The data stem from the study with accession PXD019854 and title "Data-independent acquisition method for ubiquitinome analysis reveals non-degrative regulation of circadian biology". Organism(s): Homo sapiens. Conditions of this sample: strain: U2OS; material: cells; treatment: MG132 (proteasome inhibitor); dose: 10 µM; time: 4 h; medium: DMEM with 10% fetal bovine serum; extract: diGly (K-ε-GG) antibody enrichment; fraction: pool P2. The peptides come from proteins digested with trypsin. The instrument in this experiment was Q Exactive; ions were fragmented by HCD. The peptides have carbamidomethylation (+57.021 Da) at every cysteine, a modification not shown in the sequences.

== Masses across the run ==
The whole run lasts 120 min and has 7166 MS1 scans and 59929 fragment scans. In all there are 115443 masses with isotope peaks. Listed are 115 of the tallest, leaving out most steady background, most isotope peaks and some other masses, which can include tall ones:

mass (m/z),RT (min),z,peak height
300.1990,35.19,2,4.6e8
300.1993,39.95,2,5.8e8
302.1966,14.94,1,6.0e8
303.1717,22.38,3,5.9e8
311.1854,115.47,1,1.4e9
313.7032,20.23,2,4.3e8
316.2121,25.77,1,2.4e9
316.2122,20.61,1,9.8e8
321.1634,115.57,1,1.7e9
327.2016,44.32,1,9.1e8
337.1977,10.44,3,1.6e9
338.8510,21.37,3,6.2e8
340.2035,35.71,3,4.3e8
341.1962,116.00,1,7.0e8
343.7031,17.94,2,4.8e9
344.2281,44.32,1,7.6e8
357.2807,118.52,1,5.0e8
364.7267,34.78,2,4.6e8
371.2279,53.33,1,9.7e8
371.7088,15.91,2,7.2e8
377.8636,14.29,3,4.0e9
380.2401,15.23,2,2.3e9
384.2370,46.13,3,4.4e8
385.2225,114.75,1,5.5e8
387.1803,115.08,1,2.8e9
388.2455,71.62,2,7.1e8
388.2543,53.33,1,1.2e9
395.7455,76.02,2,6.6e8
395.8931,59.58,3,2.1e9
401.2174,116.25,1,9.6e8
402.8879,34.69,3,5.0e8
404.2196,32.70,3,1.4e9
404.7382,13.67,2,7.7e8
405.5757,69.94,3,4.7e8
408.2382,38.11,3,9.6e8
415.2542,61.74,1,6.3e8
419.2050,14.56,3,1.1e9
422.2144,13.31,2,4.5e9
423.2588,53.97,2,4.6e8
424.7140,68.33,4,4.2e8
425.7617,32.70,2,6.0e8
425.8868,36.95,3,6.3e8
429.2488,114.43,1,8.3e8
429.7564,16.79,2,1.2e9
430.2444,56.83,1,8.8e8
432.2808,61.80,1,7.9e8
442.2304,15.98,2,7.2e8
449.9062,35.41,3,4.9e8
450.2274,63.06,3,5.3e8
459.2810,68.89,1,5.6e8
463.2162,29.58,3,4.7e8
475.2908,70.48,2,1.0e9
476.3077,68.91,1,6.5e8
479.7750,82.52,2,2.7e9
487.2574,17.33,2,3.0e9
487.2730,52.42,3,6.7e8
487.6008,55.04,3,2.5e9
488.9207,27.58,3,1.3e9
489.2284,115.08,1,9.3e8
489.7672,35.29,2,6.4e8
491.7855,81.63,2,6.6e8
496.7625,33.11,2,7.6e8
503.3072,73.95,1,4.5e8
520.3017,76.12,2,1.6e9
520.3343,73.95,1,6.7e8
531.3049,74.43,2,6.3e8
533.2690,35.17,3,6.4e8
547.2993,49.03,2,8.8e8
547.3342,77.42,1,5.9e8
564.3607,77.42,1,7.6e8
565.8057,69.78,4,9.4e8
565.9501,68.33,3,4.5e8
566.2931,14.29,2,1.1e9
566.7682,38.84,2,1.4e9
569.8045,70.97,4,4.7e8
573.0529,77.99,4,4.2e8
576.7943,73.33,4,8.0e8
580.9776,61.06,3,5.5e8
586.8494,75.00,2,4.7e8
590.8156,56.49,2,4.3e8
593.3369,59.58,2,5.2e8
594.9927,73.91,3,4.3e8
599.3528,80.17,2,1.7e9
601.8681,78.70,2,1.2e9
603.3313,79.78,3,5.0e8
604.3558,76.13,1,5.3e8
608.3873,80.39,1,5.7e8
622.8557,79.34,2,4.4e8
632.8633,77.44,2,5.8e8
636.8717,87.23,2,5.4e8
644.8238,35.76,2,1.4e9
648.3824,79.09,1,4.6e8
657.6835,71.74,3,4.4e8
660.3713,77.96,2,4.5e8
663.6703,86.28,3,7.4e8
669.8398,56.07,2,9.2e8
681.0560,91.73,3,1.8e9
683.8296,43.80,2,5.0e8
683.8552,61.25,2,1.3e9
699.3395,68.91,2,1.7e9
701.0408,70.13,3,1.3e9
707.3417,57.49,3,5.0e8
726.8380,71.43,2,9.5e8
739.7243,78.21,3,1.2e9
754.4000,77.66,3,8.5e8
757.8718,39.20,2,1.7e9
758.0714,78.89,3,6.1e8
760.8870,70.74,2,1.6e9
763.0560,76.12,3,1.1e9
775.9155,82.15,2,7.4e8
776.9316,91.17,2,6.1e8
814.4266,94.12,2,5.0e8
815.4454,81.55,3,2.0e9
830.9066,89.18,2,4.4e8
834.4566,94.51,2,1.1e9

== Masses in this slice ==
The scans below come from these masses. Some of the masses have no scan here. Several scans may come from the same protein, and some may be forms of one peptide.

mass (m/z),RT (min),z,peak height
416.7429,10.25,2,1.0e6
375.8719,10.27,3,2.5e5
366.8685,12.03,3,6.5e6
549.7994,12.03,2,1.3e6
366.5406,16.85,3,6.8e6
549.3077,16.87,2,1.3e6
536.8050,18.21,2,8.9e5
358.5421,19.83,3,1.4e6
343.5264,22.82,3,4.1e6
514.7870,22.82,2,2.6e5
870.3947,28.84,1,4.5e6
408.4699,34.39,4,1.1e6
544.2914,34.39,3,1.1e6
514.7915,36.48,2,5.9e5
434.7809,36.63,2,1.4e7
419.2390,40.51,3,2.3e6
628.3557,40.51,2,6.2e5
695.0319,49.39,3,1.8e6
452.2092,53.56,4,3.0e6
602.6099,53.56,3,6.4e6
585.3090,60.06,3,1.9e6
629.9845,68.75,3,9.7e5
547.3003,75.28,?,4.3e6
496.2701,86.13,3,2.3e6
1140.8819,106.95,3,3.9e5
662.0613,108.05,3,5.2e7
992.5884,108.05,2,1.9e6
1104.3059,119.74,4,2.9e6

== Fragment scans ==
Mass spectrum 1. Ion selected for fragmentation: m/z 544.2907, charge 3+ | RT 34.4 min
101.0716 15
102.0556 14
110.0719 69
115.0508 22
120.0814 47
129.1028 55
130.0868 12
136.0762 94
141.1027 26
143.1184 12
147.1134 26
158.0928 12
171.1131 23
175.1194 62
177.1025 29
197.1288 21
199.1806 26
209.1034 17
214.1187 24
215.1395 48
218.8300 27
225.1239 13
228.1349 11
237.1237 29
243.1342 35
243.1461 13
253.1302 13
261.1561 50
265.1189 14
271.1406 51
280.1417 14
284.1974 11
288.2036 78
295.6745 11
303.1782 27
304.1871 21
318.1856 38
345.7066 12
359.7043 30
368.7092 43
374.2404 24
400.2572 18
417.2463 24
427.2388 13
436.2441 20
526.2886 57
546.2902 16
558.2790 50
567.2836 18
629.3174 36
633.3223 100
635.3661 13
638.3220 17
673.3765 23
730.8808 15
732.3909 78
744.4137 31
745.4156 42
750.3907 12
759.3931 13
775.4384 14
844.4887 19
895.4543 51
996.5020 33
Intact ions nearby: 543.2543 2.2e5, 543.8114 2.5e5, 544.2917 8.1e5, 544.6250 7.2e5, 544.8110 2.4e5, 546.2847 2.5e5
Assignments: 175.12 = y1, 288.20 = y2, 417.25 = y3, 546.29 = y4, 633.32 = y5, 732.39 = y6, 895.45 = y7, 996.50 = y8, 567.28 = y9²⁺, 638.32 = y11²⁺, 759.39 = y12²⁺, 635.37 = b5, 318.19 = b5²⁺, 368.71 = b6²⁺, 158.09 = y1-NH3, 558.28 = y9-H2O²⁺, 629.32 = y11-H2O²⁺, 750.39 = y12-H2O²⁺, 359.70 = b6-H2O²⁺, 209.10 = int AH, 215.14 = int EL-CO, 225.12 = int EL-H2O, 237.12 = int TY-CO, 243.13 = int EL, 265.12 = int TY, 280.14 = int AAH, 102.06 = E immonium, 110.07 = H immonium, 136.08 = Y immonium
Suggested sequence: LK(+114.04)AAHTYVSEELR
Confidence: very strong
Competing matches: none close

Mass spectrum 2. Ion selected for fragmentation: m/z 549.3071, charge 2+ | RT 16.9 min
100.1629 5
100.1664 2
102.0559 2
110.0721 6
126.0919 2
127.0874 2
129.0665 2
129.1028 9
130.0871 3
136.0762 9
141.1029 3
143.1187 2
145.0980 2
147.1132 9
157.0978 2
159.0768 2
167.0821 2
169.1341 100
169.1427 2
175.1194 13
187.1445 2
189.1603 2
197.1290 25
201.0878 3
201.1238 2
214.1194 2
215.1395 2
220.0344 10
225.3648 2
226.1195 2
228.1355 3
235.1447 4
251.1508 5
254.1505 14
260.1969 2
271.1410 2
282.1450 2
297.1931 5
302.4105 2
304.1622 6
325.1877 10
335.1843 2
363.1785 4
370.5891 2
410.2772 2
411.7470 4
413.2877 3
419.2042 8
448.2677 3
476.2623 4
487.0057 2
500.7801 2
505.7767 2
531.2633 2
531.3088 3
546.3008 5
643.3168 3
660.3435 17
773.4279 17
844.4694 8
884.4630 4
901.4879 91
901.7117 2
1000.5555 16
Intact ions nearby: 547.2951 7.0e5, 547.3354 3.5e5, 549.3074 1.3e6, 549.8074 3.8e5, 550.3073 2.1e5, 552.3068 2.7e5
Assignments: 175.12 = y1, 304.16 = y2, 546.30 = y3, 660.34 = y4, 773.43 = y5, 844.47 = y6, 901.49 = y7, 1000.56 = y8, 500.78 = y8²⁺, 197.13 = b2, 254.15 = b3, 325.19 = b4, 643.32 = y4-NH3, 884.46 = y7-NH3, 169.13 = a2, 297.19 = a4, 129.07 = int GA, 129.10 = int VG-CO, 157.10 = int VG, 228.14 = int LN, 102.06 = E immonium
Suggested sequence: PVGALNK(+114.04)ER
Confidence: very strong
Competing matches: none close

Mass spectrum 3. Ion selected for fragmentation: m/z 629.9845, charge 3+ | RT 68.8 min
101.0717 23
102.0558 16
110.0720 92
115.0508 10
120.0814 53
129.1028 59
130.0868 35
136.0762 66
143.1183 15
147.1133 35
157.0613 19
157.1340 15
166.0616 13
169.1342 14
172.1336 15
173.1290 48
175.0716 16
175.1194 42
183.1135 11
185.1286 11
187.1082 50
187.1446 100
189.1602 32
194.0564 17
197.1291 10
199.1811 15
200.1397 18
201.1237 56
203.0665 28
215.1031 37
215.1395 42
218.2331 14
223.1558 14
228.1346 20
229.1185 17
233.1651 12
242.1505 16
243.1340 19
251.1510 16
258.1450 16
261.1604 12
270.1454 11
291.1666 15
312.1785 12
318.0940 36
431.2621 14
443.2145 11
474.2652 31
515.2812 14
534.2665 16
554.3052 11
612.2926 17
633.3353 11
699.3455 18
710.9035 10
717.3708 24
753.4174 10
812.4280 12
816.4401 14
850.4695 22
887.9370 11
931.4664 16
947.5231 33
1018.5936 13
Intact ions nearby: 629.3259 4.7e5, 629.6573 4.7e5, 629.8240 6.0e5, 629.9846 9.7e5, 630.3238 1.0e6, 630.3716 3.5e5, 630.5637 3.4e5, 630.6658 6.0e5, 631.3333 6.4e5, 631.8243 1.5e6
Assignments: 147.11 = y1, 431.26 = y4, 203.07 = b2, 318.09 = b3, 129.10 = y1-H2O, 130.09 = y1-NH3, 175.07 = a2, 102.06 = E immonium
Suggested sequence: SDDILEEGEK(+114.04)NLGNIK
Confidence: moderate
Competing matches: none close

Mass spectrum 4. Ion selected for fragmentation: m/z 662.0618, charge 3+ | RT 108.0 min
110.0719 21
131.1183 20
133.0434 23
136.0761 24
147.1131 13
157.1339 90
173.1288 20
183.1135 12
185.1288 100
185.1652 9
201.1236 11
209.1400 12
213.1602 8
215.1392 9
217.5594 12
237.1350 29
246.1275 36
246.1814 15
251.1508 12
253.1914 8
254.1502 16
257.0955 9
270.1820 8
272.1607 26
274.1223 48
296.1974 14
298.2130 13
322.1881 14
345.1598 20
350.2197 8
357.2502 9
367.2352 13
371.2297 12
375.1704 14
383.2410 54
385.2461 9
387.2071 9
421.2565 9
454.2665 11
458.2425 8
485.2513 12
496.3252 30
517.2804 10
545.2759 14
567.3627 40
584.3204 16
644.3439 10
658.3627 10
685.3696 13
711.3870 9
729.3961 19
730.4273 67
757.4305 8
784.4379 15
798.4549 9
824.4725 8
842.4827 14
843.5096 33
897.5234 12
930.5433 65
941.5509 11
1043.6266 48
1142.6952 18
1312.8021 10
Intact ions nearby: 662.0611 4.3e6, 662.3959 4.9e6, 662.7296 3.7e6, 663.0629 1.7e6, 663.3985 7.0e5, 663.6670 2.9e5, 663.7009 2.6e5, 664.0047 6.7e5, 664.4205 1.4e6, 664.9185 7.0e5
Assignments: 147.11 = y1, 246.18 = y2, 383.24 = y3, 496.33 = y4, 567.36 = y5, 730.43 = y6, 843.51 = y7, 930.54 = y8, 1043.63 = y9, 1142.70 = y10, 1312.80 = y12, 185.13 = b2, 298.21 = b3, 458.24 = b4, 729.40 = b7, 842.48 = b8, 941.55 = b9, 711.39 = b7-H2O, 824.47 = b8-H2O, 157.13 = a2, 173.13 = int LS-CO, 183.11 = int LS-H2O, 185.17 = int LV-CO, 201.12 = int LS, 209.14 = int HV-CO, 213.16 = int LV, 215.14 = int LT, 237.14 = int HV, 246.13 = int LC-CO, 251.15 = int LH, 254.15 = int LTG-H2O, 270.18 = int GLV, 272.16 = int LTG, 274.12 = int LC, 322.19 = int ALH, 345.16 = int ALC, 350.22 = int LHV, 371.23 = int TGLV, 375.17 = int CLT, 385.25 = int LTGL, 387.21 = int LCL, 421.26 = int ALHV, 485.25 = int YALH, 110.07 = H immonium, 133.04 = C(cam) immonium, 136.08 = Y immonium
Suggested sequence: LALCLTGLVLSLYALHVK
Confidence: very strong
Competing matches: none close

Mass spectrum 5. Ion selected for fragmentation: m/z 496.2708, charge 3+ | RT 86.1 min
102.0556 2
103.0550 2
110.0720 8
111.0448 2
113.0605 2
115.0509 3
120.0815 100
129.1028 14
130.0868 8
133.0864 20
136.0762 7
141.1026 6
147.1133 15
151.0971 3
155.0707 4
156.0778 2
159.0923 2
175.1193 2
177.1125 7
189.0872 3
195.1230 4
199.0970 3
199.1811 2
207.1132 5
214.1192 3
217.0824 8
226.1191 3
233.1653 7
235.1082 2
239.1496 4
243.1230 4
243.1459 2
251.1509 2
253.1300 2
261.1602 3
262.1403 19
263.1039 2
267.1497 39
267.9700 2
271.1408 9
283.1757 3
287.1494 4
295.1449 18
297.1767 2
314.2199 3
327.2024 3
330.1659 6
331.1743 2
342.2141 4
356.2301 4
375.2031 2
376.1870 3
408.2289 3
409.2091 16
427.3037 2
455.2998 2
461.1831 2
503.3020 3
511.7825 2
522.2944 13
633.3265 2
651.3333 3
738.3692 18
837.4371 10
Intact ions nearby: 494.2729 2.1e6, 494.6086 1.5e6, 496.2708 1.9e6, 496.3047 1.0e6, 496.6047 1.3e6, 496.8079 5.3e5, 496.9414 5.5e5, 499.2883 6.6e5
Assignments: 147.11 = y1, 262.14 = y2, 409.21 = y3, 522.29 = y4, 651.33 = y5, 738.37 = y6, 837.44 = y7, 295.14 = b2, 408.23 = b3, 129.10 = y1-H2O, 130.09 = y1-NH3, 633.33 = y5-H2O, 267.15 = a2, 189.09 = int SE-CO, 217.08 = int SE, 233.17 = int FL-CO, 235.11 = int FD-CO, 261.16 = int FL, 263.10 = int FD, 314.22 = int K(+114.04)V-CO, 330.17 = int SEL, 342.21 = int K(+114.04)V, 356.23 = int LK(+114.04), 376.19 = int LFD, 455.30 = int LK(+114.04)V, 503.30 = int FLK(+114.04), 102.06 = E immonium, 120.08 = F immonium
Suggested sequence: FFLK(+114.04)VSELFDK
Confidence: very strong
Competing matches: none close

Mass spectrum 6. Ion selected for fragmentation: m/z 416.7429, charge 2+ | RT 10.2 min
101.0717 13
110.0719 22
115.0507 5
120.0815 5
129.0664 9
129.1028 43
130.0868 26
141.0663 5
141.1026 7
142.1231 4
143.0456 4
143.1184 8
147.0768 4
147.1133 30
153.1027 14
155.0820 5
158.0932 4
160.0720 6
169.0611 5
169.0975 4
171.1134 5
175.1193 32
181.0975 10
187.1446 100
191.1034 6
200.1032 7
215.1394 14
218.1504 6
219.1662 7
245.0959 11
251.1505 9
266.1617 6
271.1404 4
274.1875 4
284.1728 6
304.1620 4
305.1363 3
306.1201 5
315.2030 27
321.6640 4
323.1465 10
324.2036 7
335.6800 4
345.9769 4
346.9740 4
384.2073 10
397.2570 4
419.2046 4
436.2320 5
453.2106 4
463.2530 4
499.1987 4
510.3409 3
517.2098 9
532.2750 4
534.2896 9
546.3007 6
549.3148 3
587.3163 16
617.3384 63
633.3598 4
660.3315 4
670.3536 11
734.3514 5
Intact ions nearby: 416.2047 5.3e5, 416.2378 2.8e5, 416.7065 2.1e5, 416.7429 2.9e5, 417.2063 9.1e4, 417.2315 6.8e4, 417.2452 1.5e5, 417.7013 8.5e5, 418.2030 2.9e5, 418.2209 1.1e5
Assignments: 147.11 = y1, 284.17 = y2, 397.26 = y3, 510.34 = y4, 324.20 = y5²⁺, 323.15 = b3, 436.23 = b4, 549.31 = b5, 129.10 = y1-H2O, 130.09 = y1-NH3, 266.16 = y2-H2O, 169.06 = b2-NH3, 305.14 = b3-H2O, 306.12 = b3-NH3, 419.20 = b4-NH3, 158.09 = a2, 110.07 = H immonium
Suggested sequence: ANHILHK
Confidence: very strong
Competing matches: none close

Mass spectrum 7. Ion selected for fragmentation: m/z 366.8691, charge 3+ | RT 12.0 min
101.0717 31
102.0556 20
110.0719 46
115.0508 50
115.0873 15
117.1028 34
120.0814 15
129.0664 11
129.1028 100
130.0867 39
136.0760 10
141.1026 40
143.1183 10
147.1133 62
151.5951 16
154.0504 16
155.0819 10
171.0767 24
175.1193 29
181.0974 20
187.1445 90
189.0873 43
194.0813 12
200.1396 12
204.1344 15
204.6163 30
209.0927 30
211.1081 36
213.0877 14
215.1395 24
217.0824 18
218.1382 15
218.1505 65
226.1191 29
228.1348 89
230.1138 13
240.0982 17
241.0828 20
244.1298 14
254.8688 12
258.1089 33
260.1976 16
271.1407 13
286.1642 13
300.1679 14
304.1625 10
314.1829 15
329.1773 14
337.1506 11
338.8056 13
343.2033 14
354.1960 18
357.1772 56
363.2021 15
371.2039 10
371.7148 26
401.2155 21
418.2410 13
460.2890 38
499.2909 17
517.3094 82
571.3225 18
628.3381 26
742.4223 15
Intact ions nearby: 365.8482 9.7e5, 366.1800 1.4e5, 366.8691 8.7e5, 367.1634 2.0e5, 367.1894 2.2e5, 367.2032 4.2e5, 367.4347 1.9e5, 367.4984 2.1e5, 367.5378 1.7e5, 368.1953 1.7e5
Assignments: 147.11 = y1, 218.15 = y2, 460.29 = y3, 517.31 = y4, 742.42 = y6, 371.71 = y6²⁺, 228.13 = b2, 357.18 = b3, 129.10 = y1-H2O, 130.09 = y1-NH3, 628.34 = y5-NH3, 363.20 = y6-NH3²⁺, 211.11 = b2-NH3, 200.14 = a2, 371.20 = int GK(+114.04)A, 101.07 = Q immonium, 102.06 = E immonium
Suggested sequence: VQEPQGK(+114.04)AK
Confidence: very strong
Competing matches: none close

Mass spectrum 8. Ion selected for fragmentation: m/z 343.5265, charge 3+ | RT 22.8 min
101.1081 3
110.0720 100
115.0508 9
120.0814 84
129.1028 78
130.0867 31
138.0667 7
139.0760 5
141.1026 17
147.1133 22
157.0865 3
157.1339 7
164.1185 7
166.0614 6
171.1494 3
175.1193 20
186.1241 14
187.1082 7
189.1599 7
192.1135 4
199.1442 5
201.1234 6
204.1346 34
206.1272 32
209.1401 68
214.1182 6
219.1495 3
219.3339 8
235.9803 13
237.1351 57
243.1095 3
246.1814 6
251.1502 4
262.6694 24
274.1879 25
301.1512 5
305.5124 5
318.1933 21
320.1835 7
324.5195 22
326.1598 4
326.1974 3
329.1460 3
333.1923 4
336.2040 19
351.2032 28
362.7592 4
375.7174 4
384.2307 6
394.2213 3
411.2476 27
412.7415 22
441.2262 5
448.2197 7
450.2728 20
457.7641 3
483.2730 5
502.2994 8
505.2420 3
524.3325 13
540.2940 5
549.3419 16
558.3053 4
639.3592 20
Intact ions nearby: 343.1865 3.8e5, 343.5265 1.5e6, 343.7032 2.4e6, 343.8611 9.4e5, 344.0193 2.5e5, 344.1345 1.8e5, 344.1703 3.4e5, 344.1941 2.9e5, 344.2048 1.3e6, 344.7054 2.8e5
Assignments: 175.12 = y1, 274.19 = y2, 411.25 = y3, 206.13 = y3²⁺, 524.33 = y4, 262.67 = y4²⁺, 639.36 = y5, 320.18 = y5²⁺, 505.24 = b3, 394.22 = y3-NH3, 301.15 = b4-NH3²⁺, 110.07 = H immonium, 120.08 = F immonium
Suggested sequence: FK(+114.04)DIHVR
Confidence: very strong
Competing matches: none close

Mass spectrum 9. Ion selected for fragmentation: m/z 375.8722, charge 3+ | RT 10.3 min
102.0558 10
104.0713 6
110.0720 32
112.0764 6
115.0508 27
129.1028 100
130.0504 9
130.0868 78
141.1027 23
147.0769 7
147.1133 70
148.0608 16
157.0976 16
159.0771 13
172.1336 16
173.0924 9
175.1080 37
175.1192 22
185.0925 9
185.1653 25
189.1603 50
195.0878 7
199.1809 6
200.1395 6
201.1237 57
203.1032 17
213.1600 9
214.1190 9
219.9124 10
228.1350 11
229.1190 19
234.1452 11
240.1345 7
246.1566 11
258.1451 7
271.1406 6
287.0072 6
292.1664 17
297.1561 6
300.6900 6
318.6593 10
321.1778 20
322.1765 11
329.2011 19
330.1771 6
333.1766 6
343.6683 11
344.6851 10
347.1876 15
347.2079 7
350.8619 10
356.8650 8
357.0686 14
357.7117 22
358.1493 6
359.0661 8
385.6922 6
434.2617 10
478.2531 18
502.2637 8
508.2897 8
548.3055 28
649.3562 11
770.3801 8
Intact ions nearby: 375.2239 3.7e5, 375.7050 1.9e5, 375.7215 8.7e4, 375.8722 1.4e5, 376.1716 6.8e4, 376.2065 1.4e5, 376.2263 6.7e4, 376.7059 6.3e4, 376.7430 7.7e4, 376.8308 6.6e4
Assignments: 147.11 = y1, 770.38 = y7, 385.69 = y7²⁺, 129.10 = y1-H2O, 130.09 = y1-NH3, 110.07 = H immonium
Suggested sequence: LK(+114.04)GHTDNVK
Confidence: very weak
Competing matches: none close

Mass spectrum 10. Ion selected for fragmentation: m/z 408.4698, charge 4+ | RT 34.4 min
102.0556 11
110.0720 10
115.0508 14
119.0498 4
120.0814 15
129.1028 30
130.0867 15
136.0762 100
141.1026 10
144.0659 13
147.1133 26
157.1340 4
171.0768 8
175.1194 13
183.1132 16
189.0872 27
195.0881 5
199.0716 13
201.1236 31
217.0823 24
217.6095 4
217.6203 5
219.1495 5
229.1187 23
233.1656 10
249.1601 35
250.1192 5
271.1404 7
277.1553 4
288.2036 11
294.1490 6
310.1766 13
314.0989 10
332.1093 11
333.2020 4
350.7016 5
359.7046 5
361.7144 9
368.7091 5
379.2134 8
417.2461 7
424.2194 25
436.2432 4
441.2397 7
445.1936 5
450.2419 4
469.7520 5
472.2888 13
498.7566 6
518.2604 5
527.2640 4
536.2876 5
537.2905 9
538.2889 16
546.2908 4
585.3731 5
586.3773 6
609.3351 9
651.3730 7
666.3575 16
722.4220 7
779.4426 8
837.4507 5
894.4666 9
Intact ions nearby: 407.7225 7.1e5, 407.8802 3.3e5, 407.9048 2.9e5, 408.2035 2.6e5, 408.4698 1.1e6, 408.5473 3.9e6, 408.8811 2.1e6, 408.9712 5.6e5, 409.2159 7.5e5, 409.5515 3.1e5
Same neutral mass as scan 1, at another charge and at about the same time. The peaks in common include scan 1's b6²⁺, y1, y2, y3 and y4.
Assignments: 175.12 = y1, 288.20 = y2, 417.25 = y3, 546.29 = y4, 498.76 = y8²⁺, 368.71 = b6²⁺, 450.24 = b7²⁺, 359.70 = b6-H2O²⁺, 441.24 = b7-H2O²⁺, 445.19 = int VSEE, 102.06 = E immonium, 110.07 = H immonium, 136.08 = Y immonium
Suggested sequence: LK(+114.04)AAHTYVSEELR
Confidence: very strong
Competing matches: none close

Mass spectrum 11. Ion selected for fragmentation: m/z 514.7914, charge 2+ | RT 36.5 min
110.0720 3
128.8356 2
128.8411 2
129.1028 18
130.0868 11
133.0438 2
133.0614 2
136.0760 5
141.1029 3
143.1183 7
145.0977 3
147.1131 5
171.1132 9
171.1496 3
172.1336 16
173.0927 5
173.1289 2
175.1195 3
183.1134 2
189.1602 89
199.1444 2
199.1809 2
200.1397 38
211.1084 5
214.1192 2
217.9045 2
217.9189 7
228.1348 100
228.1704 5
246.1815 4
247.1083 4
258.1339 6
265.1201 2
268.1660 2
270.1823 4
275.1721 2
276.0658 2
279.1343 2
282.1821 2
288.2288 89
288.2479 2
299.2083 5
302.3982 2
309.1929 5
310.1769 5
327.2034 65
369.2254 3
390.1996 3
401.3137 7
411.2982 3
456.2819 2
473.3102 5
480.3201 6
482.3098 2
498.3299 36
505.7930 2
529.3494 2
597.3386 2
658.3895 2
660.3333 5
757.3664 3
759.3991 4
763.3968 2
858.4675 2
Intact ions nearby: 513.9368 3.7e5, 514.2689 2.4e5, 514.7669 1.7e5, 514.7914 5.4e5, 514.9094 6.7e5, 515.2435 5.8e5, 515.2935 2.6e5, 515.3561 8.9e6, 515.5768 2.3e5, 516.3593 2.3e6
Assignments: 147.11 = y1, 275.17 = y3, 390.20 = y4, 660.33 = y7, 759.40 = y8, 858.47 = y9, 171.11 = b2, 270.18 = b3, 129.10 = y1-H2O, 130.09 = y1-NH3, 143.12 = a2
Suggested sequence: VAVVGNVDAGK
Confidence: moderate
Competing matches: none close
Further peaks fit a co-eluting peptide: TAVCDIPPR (2+), giving 173.09 = b2, 175.12 = y1, 369.23 = y3, 482.31 = y4, 597.34 = y5, 757.37 = y6

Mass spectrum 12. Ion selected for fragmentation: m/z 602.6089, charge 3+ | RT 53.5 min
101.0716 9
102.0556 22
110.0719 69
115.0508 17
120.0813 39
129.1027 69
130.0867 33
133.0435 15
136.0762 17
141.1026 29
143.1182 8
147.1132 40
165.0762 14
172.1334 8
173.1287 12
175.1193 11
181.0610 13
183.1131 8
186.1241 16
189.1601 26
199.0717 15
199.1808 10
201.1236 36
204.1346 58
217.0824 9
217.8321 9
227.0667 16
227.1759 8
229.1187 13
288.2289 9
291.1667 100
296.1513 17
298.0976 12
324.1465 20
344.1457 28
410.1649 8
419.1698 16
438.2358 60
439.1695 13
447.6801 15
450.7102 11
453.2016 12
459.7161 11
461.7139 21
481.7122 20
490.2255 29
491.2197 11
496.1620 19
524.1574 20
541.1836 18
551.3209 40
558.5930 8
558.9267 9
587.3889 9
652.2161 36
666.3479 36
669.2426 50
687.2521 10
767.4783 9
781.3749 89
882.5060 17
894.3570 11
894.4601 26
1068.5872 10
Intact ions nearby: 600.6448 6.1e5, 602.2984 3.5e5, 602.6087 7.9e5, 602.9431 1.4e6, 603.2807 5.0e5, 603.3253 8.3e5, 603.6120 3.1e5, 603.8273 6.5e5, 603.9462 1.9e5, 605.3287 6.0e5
Assignments: 147.11 = y1, 204.13 = y2, 291.17 = y3, 438.24 = y4, 551.32 = y5, 666.35 = y6, 781.37 = y7, 894.46 = y8, 129.10 = y1-H2O, 130.09 = y1-NH3, 186.12 = y2-H2O, 227.07 = b2-H2O, 524.16 = b4-H2O, 652.22 = b5-H2O, 894.36 = b6-H2O, 447.68 = b6-H2O²⁺, 102.06 = a1, 217.08 = a2, 201.12 = int ID-CO, 229.12 = int ID, 298.10 = int CH, 344.15 = int IDD, 541.18 = int DCHQ, 101.07 = Q immonium, 110.07 = H immonium, 120.08 = F immonium, 133.04 = C(cam) immonium
Suggested sequence: EDCHQK(+114.04)IDDLFSGK
Confidence: very strong
Competing matches: none close

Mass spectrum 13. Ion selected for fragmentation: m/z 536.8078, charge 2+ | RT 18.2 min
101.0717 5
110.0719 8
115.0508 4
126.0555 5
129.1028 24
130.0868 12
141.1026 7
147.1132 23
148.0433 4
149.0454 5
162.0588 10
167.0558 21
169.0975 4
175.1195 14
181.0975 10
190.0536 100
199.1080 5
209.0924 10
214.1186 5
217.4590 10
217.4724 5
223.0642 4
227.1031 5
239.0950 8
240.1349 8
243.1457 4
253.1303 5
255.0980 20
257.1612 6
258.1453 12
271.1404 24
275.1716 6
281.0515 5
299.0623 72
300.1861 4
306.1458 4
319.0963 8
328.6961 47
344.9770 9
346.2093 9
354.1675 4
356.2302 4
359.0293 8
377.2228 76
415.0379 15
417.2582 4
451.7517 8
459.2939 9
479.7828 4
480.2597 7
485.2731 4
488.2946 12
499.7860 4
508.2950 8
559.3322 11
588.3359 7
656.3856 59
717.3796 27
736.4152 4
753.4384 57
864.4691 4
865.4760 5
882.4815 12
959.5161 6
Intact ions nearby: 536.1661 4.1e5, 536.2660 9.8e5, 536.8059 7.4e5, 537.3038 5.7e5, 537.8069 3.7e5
Assignments: 147.11 = y1, 275.17 = y2, 346.21 = y3, 459.29 = y4, 588.34 = y5, 717.38 = y6, 959.52 = y7, 480.26 = y7²⁺, 356.23 = b2, 485.27 = b3, 129.10 = y1-H2O, 130.09 = y1-NH3, 257.16 = y2-H2O, 258.15 = y2-NH3, 101.07 = Q immonium
Suggested sequence: LK(+114.04)EELAQK
Confidence: strong
Competing matches: none close

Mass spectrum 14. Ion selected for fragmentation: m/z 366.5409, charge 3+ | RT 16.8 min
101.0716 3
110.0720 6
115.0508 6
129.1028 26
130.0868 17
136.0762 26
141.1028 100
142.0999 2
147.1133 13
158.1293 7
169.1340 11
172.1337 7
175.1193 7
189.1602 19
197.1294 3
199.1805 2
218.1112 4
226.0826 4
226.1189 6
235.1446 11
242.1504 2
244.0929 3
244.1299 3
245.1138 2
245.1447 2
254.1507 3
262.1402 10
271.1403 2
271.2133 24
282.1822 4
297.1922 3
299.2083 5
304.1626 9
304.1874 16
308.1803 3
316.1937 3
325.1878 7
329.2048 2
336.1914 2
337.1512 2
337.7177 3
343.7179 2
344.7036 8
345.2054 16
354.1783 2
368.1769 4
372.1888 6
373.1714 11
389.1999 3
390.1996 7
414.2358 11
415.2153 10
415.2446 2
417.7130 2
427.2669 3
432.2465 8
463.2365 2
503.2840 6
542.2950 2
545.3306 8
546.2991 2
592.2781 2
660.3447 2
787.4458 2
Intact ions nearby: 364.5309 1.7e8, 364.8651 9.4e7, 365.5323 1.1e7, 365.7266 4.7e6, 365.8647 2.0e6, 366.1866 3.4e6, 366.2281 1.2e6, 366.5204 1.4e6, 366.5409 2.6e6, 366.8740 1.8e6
Same neutral mass as scan 2, in a different charge state and at about the same time. Recurring here: scan 2's b2, b3, b4, y1, y2, y3 and y4.
Assignments: 175.12 = y1, 304.16 = y2, 546.30 = y3, 660.34 = y4, 197.13 = b2, 254.15 = b3, 325.19 = b4, 169.13 = a2, 297.19 = a4
Suggested sequence: PVGALNK(+114.04)ER
Confidence: strong
Competing matches: none close

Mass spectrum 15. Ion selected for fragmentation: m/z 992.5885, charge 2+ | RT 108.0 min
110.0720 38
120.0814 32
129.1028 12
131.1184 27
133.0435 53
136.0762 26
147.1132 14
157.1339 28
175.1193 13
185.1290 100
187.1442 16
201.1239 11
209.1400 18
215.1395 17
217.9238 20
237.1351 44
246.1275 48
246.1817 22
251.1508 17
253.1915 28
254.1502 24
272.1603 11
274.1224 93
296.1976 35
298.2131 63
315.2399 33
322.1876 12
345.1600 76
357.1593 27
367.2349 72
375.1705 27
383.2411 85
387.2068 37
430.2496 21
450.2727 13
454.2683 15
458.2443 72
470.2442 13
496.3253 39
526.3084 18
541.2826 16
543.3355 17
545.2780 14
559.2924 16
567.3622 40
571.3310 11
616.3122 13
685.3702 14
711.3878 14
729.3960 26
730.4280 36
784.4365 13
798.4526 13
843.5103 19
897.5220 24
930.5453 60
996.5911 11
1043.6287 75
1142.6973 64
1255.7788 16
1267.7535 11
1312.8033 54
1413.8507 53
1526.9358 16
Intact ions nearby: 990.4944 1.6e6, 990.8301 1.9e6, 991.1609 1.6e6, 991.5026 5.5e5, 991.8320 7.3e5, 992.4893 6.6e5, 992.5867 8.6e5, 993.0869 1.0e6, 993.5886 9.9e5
The same neutral mass as scan 4, in a different charge state and at about the same time. Shared peaks include that scan's y4, y5, y6, y7, y8, y9, y10 and y12.
Assignments: 147.11 = y1, 246.18 = y2, 383.24 = y3, 496.33 = y4, 567.36 = y5, 730.43 = y6, 843.51 = y7, 930.55 = y8, 1043.63 = y9, 1142.70 = y10, 1255.78 = y11, 1312.80 = y12, 1413.85 = y13, 1526.94 = y14, 185.13 = b2, 298.21 = b3, 458.24 = b4, 571.33 = b5, 729.40 = b7, 129.10 = y1-H2O, 711.39 = b7-H2O, 157.13 = a2, 430.25 = a4, 543.34 = a5, 187.14 = int LT-CO, 201.12 = int LS, 209.14 = int HV-CO, 215.14 = int LT, 237.14 = int HV, 246.13 = int LC-CO, 251.15 = int LH, 254.15 = int LTG-H2O, 272.16 = int LTG, 274.12 = int LC, 322.19 = int ALH, 345.16 = int ALC, 357.16 = int CLT-H2O, 375.17 = int CLT, 387.21 = int LCL, 110.07 = H immonium, 133.04 = C(cam) immonium, 136.08 = Y immonium
Suggested sequence: LALCLTGLVLSLYALHVK
Confidence: very strong
Competing matches: none close

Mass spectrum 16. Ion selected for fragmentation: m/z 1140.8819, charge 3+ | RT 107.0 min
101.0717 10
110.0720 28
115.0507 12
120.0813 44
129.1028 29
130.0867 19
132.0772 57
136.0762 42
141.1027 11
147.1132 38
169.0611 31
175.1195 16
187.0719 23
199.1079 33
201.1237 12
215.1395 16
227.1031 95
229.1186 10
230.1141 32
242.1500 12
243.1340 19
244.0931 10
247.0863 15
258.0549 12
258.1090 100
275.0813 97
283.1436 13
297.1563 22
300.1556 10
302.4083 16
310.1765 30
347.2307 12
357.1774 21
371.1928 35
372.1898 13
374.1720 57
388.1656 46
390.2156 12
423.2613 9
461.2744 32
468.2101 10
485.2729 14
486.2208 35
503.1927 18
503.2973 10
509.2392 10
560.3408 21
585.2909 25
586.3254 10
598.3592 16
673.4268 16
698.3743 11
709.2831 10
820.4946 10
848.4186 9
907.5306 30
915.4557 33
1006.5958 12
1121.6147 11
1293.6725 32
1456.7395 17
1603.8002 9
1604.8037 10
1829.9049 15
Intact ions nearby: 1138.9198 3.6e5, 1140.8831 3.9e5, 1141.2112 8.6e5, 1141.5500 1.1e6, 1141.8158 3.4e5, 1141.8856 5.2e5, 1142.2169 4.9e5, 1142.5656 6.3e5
Assignments: 147.11 = y1, 347.23 = y3, 461.27 = y4, 560.34 = y5, 673.43 = y6, 820.49 = y7, 907.53 = y8, 1006.60 = y9, 1121.61 = y10, 1293.67 = y12, 1456.74 = y13, 1603.80 = y14, 1829.90 = y16, 915.46 = y16²⁺, 275.08 = b2, 388.17 = b3, 503.19 = b4, 129.10 = y1-H2O, 130.09 = y1-NH3, 258.05 = b2-NH3, 247.09 = a2, 230.11 = int GAT, 244.09 = int DGA, 357.18 = int LDGA, 374.17 = int PEF, 485.27 = int K(+114.04)EL, 598.36 = int K(+114.04)ELI, 709.28 = int PEFYGD, 120.08 = F immonium, 136.08 = Y immonium, 1604.80 = y14 isotope
Suggested sequence: NCLDGATDFK(+114.04)ELIPEFYGDDVSFLVNSLK
Confidence: very strong
Competing matches: none close

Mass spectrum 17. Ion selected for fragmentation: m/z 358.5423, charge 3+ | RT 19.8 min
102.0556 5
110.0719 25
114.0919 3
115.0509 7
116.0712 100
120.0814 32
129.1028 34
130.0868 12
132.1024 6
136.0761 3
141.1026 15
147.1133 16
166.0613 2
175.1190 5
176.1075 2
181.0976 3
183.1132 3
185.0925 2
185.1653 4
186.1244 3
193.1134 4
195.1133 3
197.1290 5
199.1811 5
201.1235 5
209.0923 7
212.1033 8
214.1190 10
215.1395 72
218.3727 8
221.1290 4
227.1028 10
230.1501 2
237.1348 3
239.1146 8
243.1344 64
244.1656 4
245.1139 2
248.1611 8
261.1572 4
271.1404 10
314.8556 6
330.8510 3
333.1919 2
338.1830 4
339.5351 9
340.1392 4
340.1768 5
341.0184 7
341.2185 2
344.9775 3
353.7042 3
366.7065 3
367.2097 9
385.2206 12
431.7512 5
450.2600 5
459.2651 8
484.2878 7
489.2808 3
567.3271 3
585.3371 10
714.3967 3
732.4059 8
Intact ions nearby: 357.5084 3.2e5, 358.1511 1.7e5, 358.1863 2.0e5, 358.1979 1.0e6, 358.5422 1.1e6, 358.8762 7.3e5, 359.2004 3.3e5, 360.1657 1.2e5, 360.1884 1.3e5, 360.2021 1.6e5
Assignments: 147.11 = y1, 248.16 = y2, 385.22 = y3, 193.11 = y3²⁺, 484.29 = y4, 585.34 = y5, 732.41 = y6, 366.71 = y6²⁺, 489.28 = b3, 129.10 = y1-H2O, 130.09 = y1-NH3, 230.15 = y2-H2O, 116.07 = y2-NH3²⁺, 367.21 = y3-H2O, 567.33 = y5-H2O, 714.40 = y6-H2O, 338.18 = int TVH, 110.07 = H immonium, 120.08 = F immonium
Suggested sequence: VK(+114.04)FTVHTK
Confidence: very strong
Competing matches: none close

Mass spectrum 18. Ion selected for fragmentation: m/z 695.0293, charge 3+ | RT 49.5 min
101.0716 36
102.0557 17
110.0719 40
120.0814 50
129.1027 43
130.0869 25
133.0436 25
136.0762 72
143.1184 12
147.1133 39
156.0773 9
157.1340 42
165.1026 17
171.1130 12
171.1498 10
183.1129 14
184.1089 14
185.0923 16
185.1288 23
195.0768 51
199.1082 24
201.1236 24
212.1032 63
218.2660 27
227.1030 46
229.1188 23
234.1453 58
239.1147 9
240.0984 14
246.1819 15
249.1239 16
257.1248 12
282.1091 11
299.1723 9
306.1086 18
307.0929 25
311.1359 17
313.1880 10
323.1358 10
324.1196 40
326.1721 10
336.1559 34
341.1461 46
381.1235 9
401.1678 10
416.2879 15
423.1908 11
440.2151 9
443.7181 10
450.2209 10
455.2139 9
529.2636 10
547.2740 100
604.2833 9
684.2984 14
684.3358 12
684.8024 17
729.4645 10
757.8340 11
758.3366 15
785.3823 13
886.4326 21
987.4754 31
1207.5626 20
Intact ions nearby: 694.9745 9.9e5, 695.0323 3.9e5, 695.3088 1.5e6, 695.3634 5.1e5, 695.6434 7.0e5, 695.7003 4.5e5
Assignments: 147.11 = y1, 246.18 = y2, 416.29 = y4, 729.46 = y6, 185.13 = b2, 313.19 = b3, 129.10 = y1-H2O, 130.09 = y1-NH3, 157.13 = a2, 101.07 = Q immonium
Suggested sequence: ALQQAVVDDDANNAK(+114.04)AVVK
Confidence: moderate
Competing matches: none close

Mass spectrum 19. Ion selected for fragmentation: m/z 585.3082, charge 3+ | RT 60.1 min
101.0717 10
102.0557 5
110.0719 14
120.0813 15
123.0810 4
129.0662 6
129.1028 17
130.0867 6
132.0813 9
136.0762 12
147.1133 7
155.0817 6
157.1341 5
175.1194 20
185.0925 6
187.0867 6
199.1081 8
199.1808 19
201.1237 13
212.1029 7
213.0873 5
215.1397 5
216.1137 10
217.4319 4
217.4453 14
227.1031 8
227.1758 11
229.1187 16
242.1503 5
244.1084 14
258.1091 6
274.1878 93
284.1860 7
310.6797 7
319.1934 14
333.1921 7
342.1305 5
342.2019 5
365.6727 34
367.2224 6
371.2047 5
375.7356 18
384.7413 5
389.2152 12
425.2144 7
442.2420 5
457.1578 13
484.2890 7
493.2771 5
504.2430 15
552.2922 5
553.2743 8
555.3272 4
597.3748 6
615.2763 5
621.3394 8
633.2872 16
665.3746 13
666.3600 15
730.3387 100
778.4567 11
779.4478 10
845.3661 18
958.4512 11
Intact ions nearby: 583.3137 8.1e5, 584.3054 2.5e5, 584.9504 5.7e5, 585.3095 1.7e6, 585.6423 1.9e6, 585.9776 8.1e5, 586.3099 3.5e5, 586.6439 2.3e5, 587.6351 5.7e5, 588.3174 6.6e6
Assignments: 175.12 = y1, 274.19 = y2, 389.22 = y3, 504.24 = y4, 633.29 = y5, 730.34 = y6, 365.67 = y6²⁺, 845.37 = y7, 958.45 = y8, 442.24 = b3, 371.20 = y3-H2O, 244.11 = y4-NH3²⁺, 615.28 = y5-H2O, 425.21 = b3-NH3, 552.29 = b4-H2O, 553.27 = b4-NH3, 665.37 = b5-H2O, 666.36 = b5-NH3, 333.19 = b5-H2O²⁺, 778.46 = b6-H2O, 779.45 = b6-NH3, 101.07 = a1, 185.09 = int DP-CO, 199.11 = int PE-CO, 199.18 = int LL-CO, 201.12 = int ID-CO, 213.09 = int DP, 227.10 = int PE, 227.18 = int LL, 229.12 = int ID, 242.15 = int QL, 342.13 = int DPE, 342.20 = int LID, 457.16 = int DPED, 484.29 = int K(+114.04)QL, 555.33 = int AK(+114.04)QL, 597.37 = int K(+114.04)QLL, 102.06 = E immonium
Suggested sequence: QAK(+114.04)QLLIDPEDDVR
Confidence: very strong
Competing matches: none close

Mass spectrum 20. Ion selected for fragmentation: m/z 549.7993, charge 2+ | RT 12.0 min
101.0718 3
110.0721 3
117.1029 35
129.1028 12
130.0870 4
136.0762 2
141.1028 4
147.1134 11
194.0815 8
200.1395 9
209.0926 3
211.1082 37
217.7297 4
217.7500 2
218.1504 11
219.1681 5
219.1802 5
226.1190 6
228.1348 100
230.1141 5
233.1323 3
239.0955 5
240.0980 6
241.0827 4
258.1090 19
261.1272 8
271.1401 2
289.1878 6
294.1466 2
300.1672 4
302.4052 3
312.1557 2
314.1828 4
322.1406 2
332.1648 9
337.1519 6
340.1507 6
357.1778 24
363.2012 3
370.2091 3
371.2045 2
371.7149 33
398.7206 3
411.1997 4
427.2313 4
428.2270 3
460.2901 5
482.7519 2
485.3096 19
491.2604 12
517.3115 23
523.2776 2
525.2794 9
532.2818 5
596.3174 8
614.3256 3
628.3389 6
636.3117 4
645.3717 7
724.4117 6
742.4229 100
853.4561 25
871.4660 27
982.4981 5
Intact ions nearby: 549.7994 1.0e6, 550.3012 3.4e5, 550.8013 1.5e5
Same neutral mass as scan 7, in a different charge state and at about the same time. Recurring here: scan 7's b2, b3, y1, y2, y3, y4, y6 and y6²⁺.
Assignments: 147.11 = y1, 218.15 = y2, 460.29 = y3, 517.31 = y4, 645.37 = y5, 742.42 = y6, 371.71 = y6²⁺, 871.47 = y7, 228.13 = b2, 357.18 = b3, 129.10 = y1-H2O, 130.09 = y1-NH3, 628.34 = y5-NH3, 363.20 = y6-NH3²⁺, 853.46 = y7-H2O, 427.23 = y7-H2O²⁺, 982.50 = y8-NH3, 491.26 = y8-H2O²⁺, 211.11 = b2-NH3, 340.15 = b3-NH3, 200.14 = a2, 226.12 = int PQ, 230.11 = int QE-CO, 240.10 = int QE-H2O, 258.11 = int QE, 300.17 = int GK(+114.04), 314.18 = int K(+114.04)A, 371.20 = int GK(+114.04)A, 428.23 = int QGK(+114.04), 525.28 = int PQGK(+114.04), 596.32 = int PQGK(+114.04)A, 101.07 = Q immonium
Suggested sequence: VQEPQGK(+114.04)AK
Confidence: very strong
Competing matches: none close

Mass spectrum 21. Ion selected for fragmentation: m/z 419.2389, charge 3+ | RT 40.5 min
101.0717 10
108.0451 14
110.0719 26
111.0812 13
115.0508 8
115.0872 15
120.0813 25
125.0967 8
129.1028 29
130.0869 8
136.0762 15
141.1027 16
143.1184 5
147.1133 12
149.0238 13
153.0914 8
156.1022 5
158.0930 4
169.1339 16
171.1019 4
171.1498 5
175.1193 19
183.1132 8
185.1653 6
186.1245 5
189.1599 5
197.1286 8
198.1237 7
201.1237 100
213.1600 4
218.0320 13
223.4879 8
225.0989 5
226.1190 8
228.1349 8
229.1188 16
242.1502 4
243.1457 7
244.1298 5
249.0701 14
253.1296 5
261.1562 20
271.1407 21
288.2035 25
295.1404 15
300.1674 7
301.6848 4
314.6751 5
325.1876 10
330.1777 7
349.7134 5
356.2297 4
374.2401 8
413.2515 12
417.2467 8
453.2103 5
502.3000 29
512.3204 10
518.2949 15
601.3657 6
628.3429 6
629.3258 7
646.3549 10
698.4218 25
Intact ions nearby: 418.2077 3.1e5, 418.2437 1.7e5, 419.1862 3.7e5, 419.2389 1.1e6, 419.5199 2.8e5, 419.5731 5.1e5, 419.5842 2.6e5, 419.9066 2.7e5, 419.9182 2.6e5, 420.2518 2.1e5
Assignments: 147.11 = y1, 261.16 = y2, 374.24 = y3, 502.30 = y5, 601.37 = y6, 698.42 = y7, 349.71 = y7²⁺, 229.12 = b2, 129.10 = y1-H2O, 130.09 = y1-NH3, 243.15 = y2-H2O, 244.13 = y2-NH3, 356.23 = y3-H2O, 201.12 = a2, 228.13 = int VGA, 242.15 = int GAL, 325.19 = int PVGA
Suggested sequence: DLSK(+114.04)PVGALNK
Confidence: very strong
Competing matches: none close

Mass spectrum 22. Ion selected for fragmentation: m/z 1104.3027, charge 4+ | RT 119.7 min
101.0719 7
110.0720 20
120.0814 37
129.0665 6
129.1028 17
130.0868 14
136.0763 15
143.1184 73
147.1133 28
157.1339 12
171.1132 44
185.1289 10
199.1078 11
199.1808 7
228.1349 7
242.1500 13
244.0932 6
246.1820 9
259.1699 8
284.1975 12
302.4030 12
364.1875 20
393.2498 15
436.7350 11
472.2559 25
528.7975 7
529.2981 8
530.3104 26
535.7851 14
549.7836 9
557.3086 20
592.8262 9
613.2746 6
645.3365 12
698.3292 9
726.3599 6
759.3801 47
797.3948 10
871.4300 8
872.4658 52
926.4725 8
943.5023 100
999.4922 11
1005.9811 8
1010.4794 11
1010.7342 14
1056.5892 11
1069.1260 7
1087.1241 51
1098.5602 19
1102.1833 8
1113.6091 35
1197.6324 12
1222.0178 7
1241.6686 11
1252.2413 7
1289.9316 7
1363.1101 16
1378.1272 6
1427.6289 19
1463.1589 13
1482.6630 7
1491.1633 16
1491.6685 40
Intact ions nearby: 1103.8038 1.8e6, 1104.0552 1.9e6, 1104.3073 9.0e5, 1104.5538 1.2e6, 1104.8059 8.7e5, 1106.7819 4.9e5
Assignments: nothing assigned
Suggested sequence: not identified

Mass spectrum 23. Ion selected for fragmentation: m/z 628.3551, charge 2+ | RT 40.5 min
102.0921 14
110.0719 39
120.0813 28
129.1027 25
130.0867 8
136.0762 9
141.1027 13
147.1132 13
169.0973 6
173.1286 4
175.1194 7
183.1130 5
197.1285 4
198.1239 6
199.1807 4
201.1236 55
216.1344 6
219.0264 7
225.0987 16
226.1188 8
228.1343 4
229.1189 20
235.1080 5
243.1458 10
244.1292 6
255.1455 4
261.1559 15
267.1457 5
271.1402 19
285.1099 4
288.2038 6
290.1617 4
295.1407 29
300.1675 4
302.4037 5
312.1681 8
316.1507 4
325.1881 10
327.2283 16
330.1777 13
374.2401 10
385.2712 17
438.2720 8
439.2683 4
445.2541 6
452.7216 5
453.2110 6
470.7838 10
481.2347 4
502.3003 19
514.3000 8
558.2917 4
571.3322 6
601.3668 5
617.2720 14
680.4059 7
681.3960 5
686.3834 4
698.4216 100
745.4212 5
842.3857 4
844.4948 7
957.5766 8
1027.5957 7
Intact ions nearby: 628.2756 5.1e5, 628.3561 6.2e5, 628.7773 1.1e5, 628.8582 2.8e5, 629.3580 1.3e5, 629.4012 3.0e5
The same neutral mass as scan 21, at another charge and at about the same time. Shared peaks include scan 21's b2, y1, y2, y3, y5, y6 and y7.
Assignments: 147.11 = y1, 261.16 = y2, 374.24 = y3, 502.30 = y5, 601.37 = y6, 698.42 = y7, 470.78 = y8²⁺, 1027.60 = y9, 514.30 = y9²⁺, 229.12 = b2, 316.15 = b3, 558.29 = b4, 129.10 = y1-H2O, 130.09 = y1-NH3, 243.15 = y2-H2O, 244.13 = y2-NH3, 681.40 = y7-NH3, 201.12 = a2, 228.13 = int VGA, 325.19 = int PVGA, 438.27 = int PVGAL, 439.27 = int K(+114.04)PV
Suggested sequence: DLSK(+114.04)PVGALNK
Confidence: very strong
Competing matches: none close

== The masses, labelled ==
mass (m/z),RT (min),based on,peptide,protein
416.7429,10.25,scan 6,ANHILHK,NSMAF
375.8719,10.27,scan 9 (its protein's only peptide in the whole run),LK(+114.04)GHTDNVK (only a guess),"WDR48, if the peptide is right (rests on one peptide)"
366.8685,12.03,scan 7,VQEPQGK(+114.04)AK,VKORC1
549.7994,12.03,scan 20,VQEPQGK(+114.04)AK,VKORC1
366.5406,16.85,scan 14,PVGALNK(+114.04)ER,NSMAF
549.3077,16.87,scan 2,PVGALNK(+114.04)ER,NSMAF
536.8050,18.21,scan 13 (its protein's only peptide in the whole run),LK(+114.04)EELAQK,CORO2B (rests on one peptide)
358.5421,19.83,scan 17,VK(+114.04)FTVHTK,SNX6 (or a close relative)
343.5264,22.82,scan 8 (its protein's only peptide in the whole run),FK(+114.04)DIHVR,ROR1 (rests on one peptide)
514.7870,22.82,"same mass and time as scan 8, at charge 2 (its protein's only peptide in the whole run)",FK(+114.04)DIHVR,ROR1 (rests on one peptide)
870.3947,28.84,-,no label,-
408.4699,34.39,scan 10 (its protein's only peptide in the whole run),LK(+114.04)AAHTYVSEELR,ACCS (rests on one peptide)
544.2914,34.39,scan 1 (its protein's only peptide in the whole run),LK(+114.04)AAHTYVSEELR,ACCS (rests on one peptide)
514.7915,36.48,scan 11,VAVVGNVDAGK (uncertain),"GTPBP1, if the peptide is right"
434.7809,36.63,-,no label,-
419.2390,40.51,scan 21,DLSK(+114.04)PVGALNK,NSMAF
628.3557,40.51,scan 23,DLSK(+114.04)PVGALNK,NSMAF
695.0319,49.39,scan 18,ALQQAVVDDDANNAK(+114.04)AVVK (uncertain),"CD81, if the peptide is right"
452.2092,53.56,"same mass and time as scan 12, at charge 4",EDCHQK(+114.04)IDDLFSGK,CD81
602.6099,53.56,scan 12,EDCHQK(+114.04)IDDLFSGK,CD81
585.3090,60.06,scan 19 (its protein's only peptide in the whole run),QAK(+114.04)QLLIDPEDDVR,CDH2 (rests on one peptide)
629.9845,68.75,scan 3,SDDILEEGEK(+114.04)NLGNIK (uncertain),"TRMT1L, if the peptide is right"
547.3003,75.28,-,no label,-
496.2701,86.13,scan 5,FFLK(+114.04)VSELFDK,SNX6
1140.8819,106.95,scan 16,NCLDGATDFK(+114.04)ELIPEFYGDDVSFLVNSLK,NSMAF
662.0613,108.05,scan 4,LALCLTGLVLSLYALHVK,VKORC1
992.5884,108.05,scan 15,LALCLTGLVLSLYALHVK,VKORC1
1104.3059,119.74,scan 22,no label,-

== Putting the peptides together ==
- Scans 2, 6, 14, 16, 21 and 23: 4 peptides of Protein FAN (NSMAF, Q92636). These scans cover residues 38-44, 358-370 and 434-462 of its 917 residues.
- Scans 4, 7, 15 and 20: 2 peptides of Vitamin K epoxide reductase complex subunit 1 (VKORC1, Q9BQB6). These scans cover residues 13-30 and 153-161 of its 163 residues.
- Scans 5 and 17: 2 peptides of Sorting nexin-6 (SNX6, Q9UNH7). These scans cover residues 46-53 and 266-276 of its 406 residues. 1 of the peptides could also come from a close relative.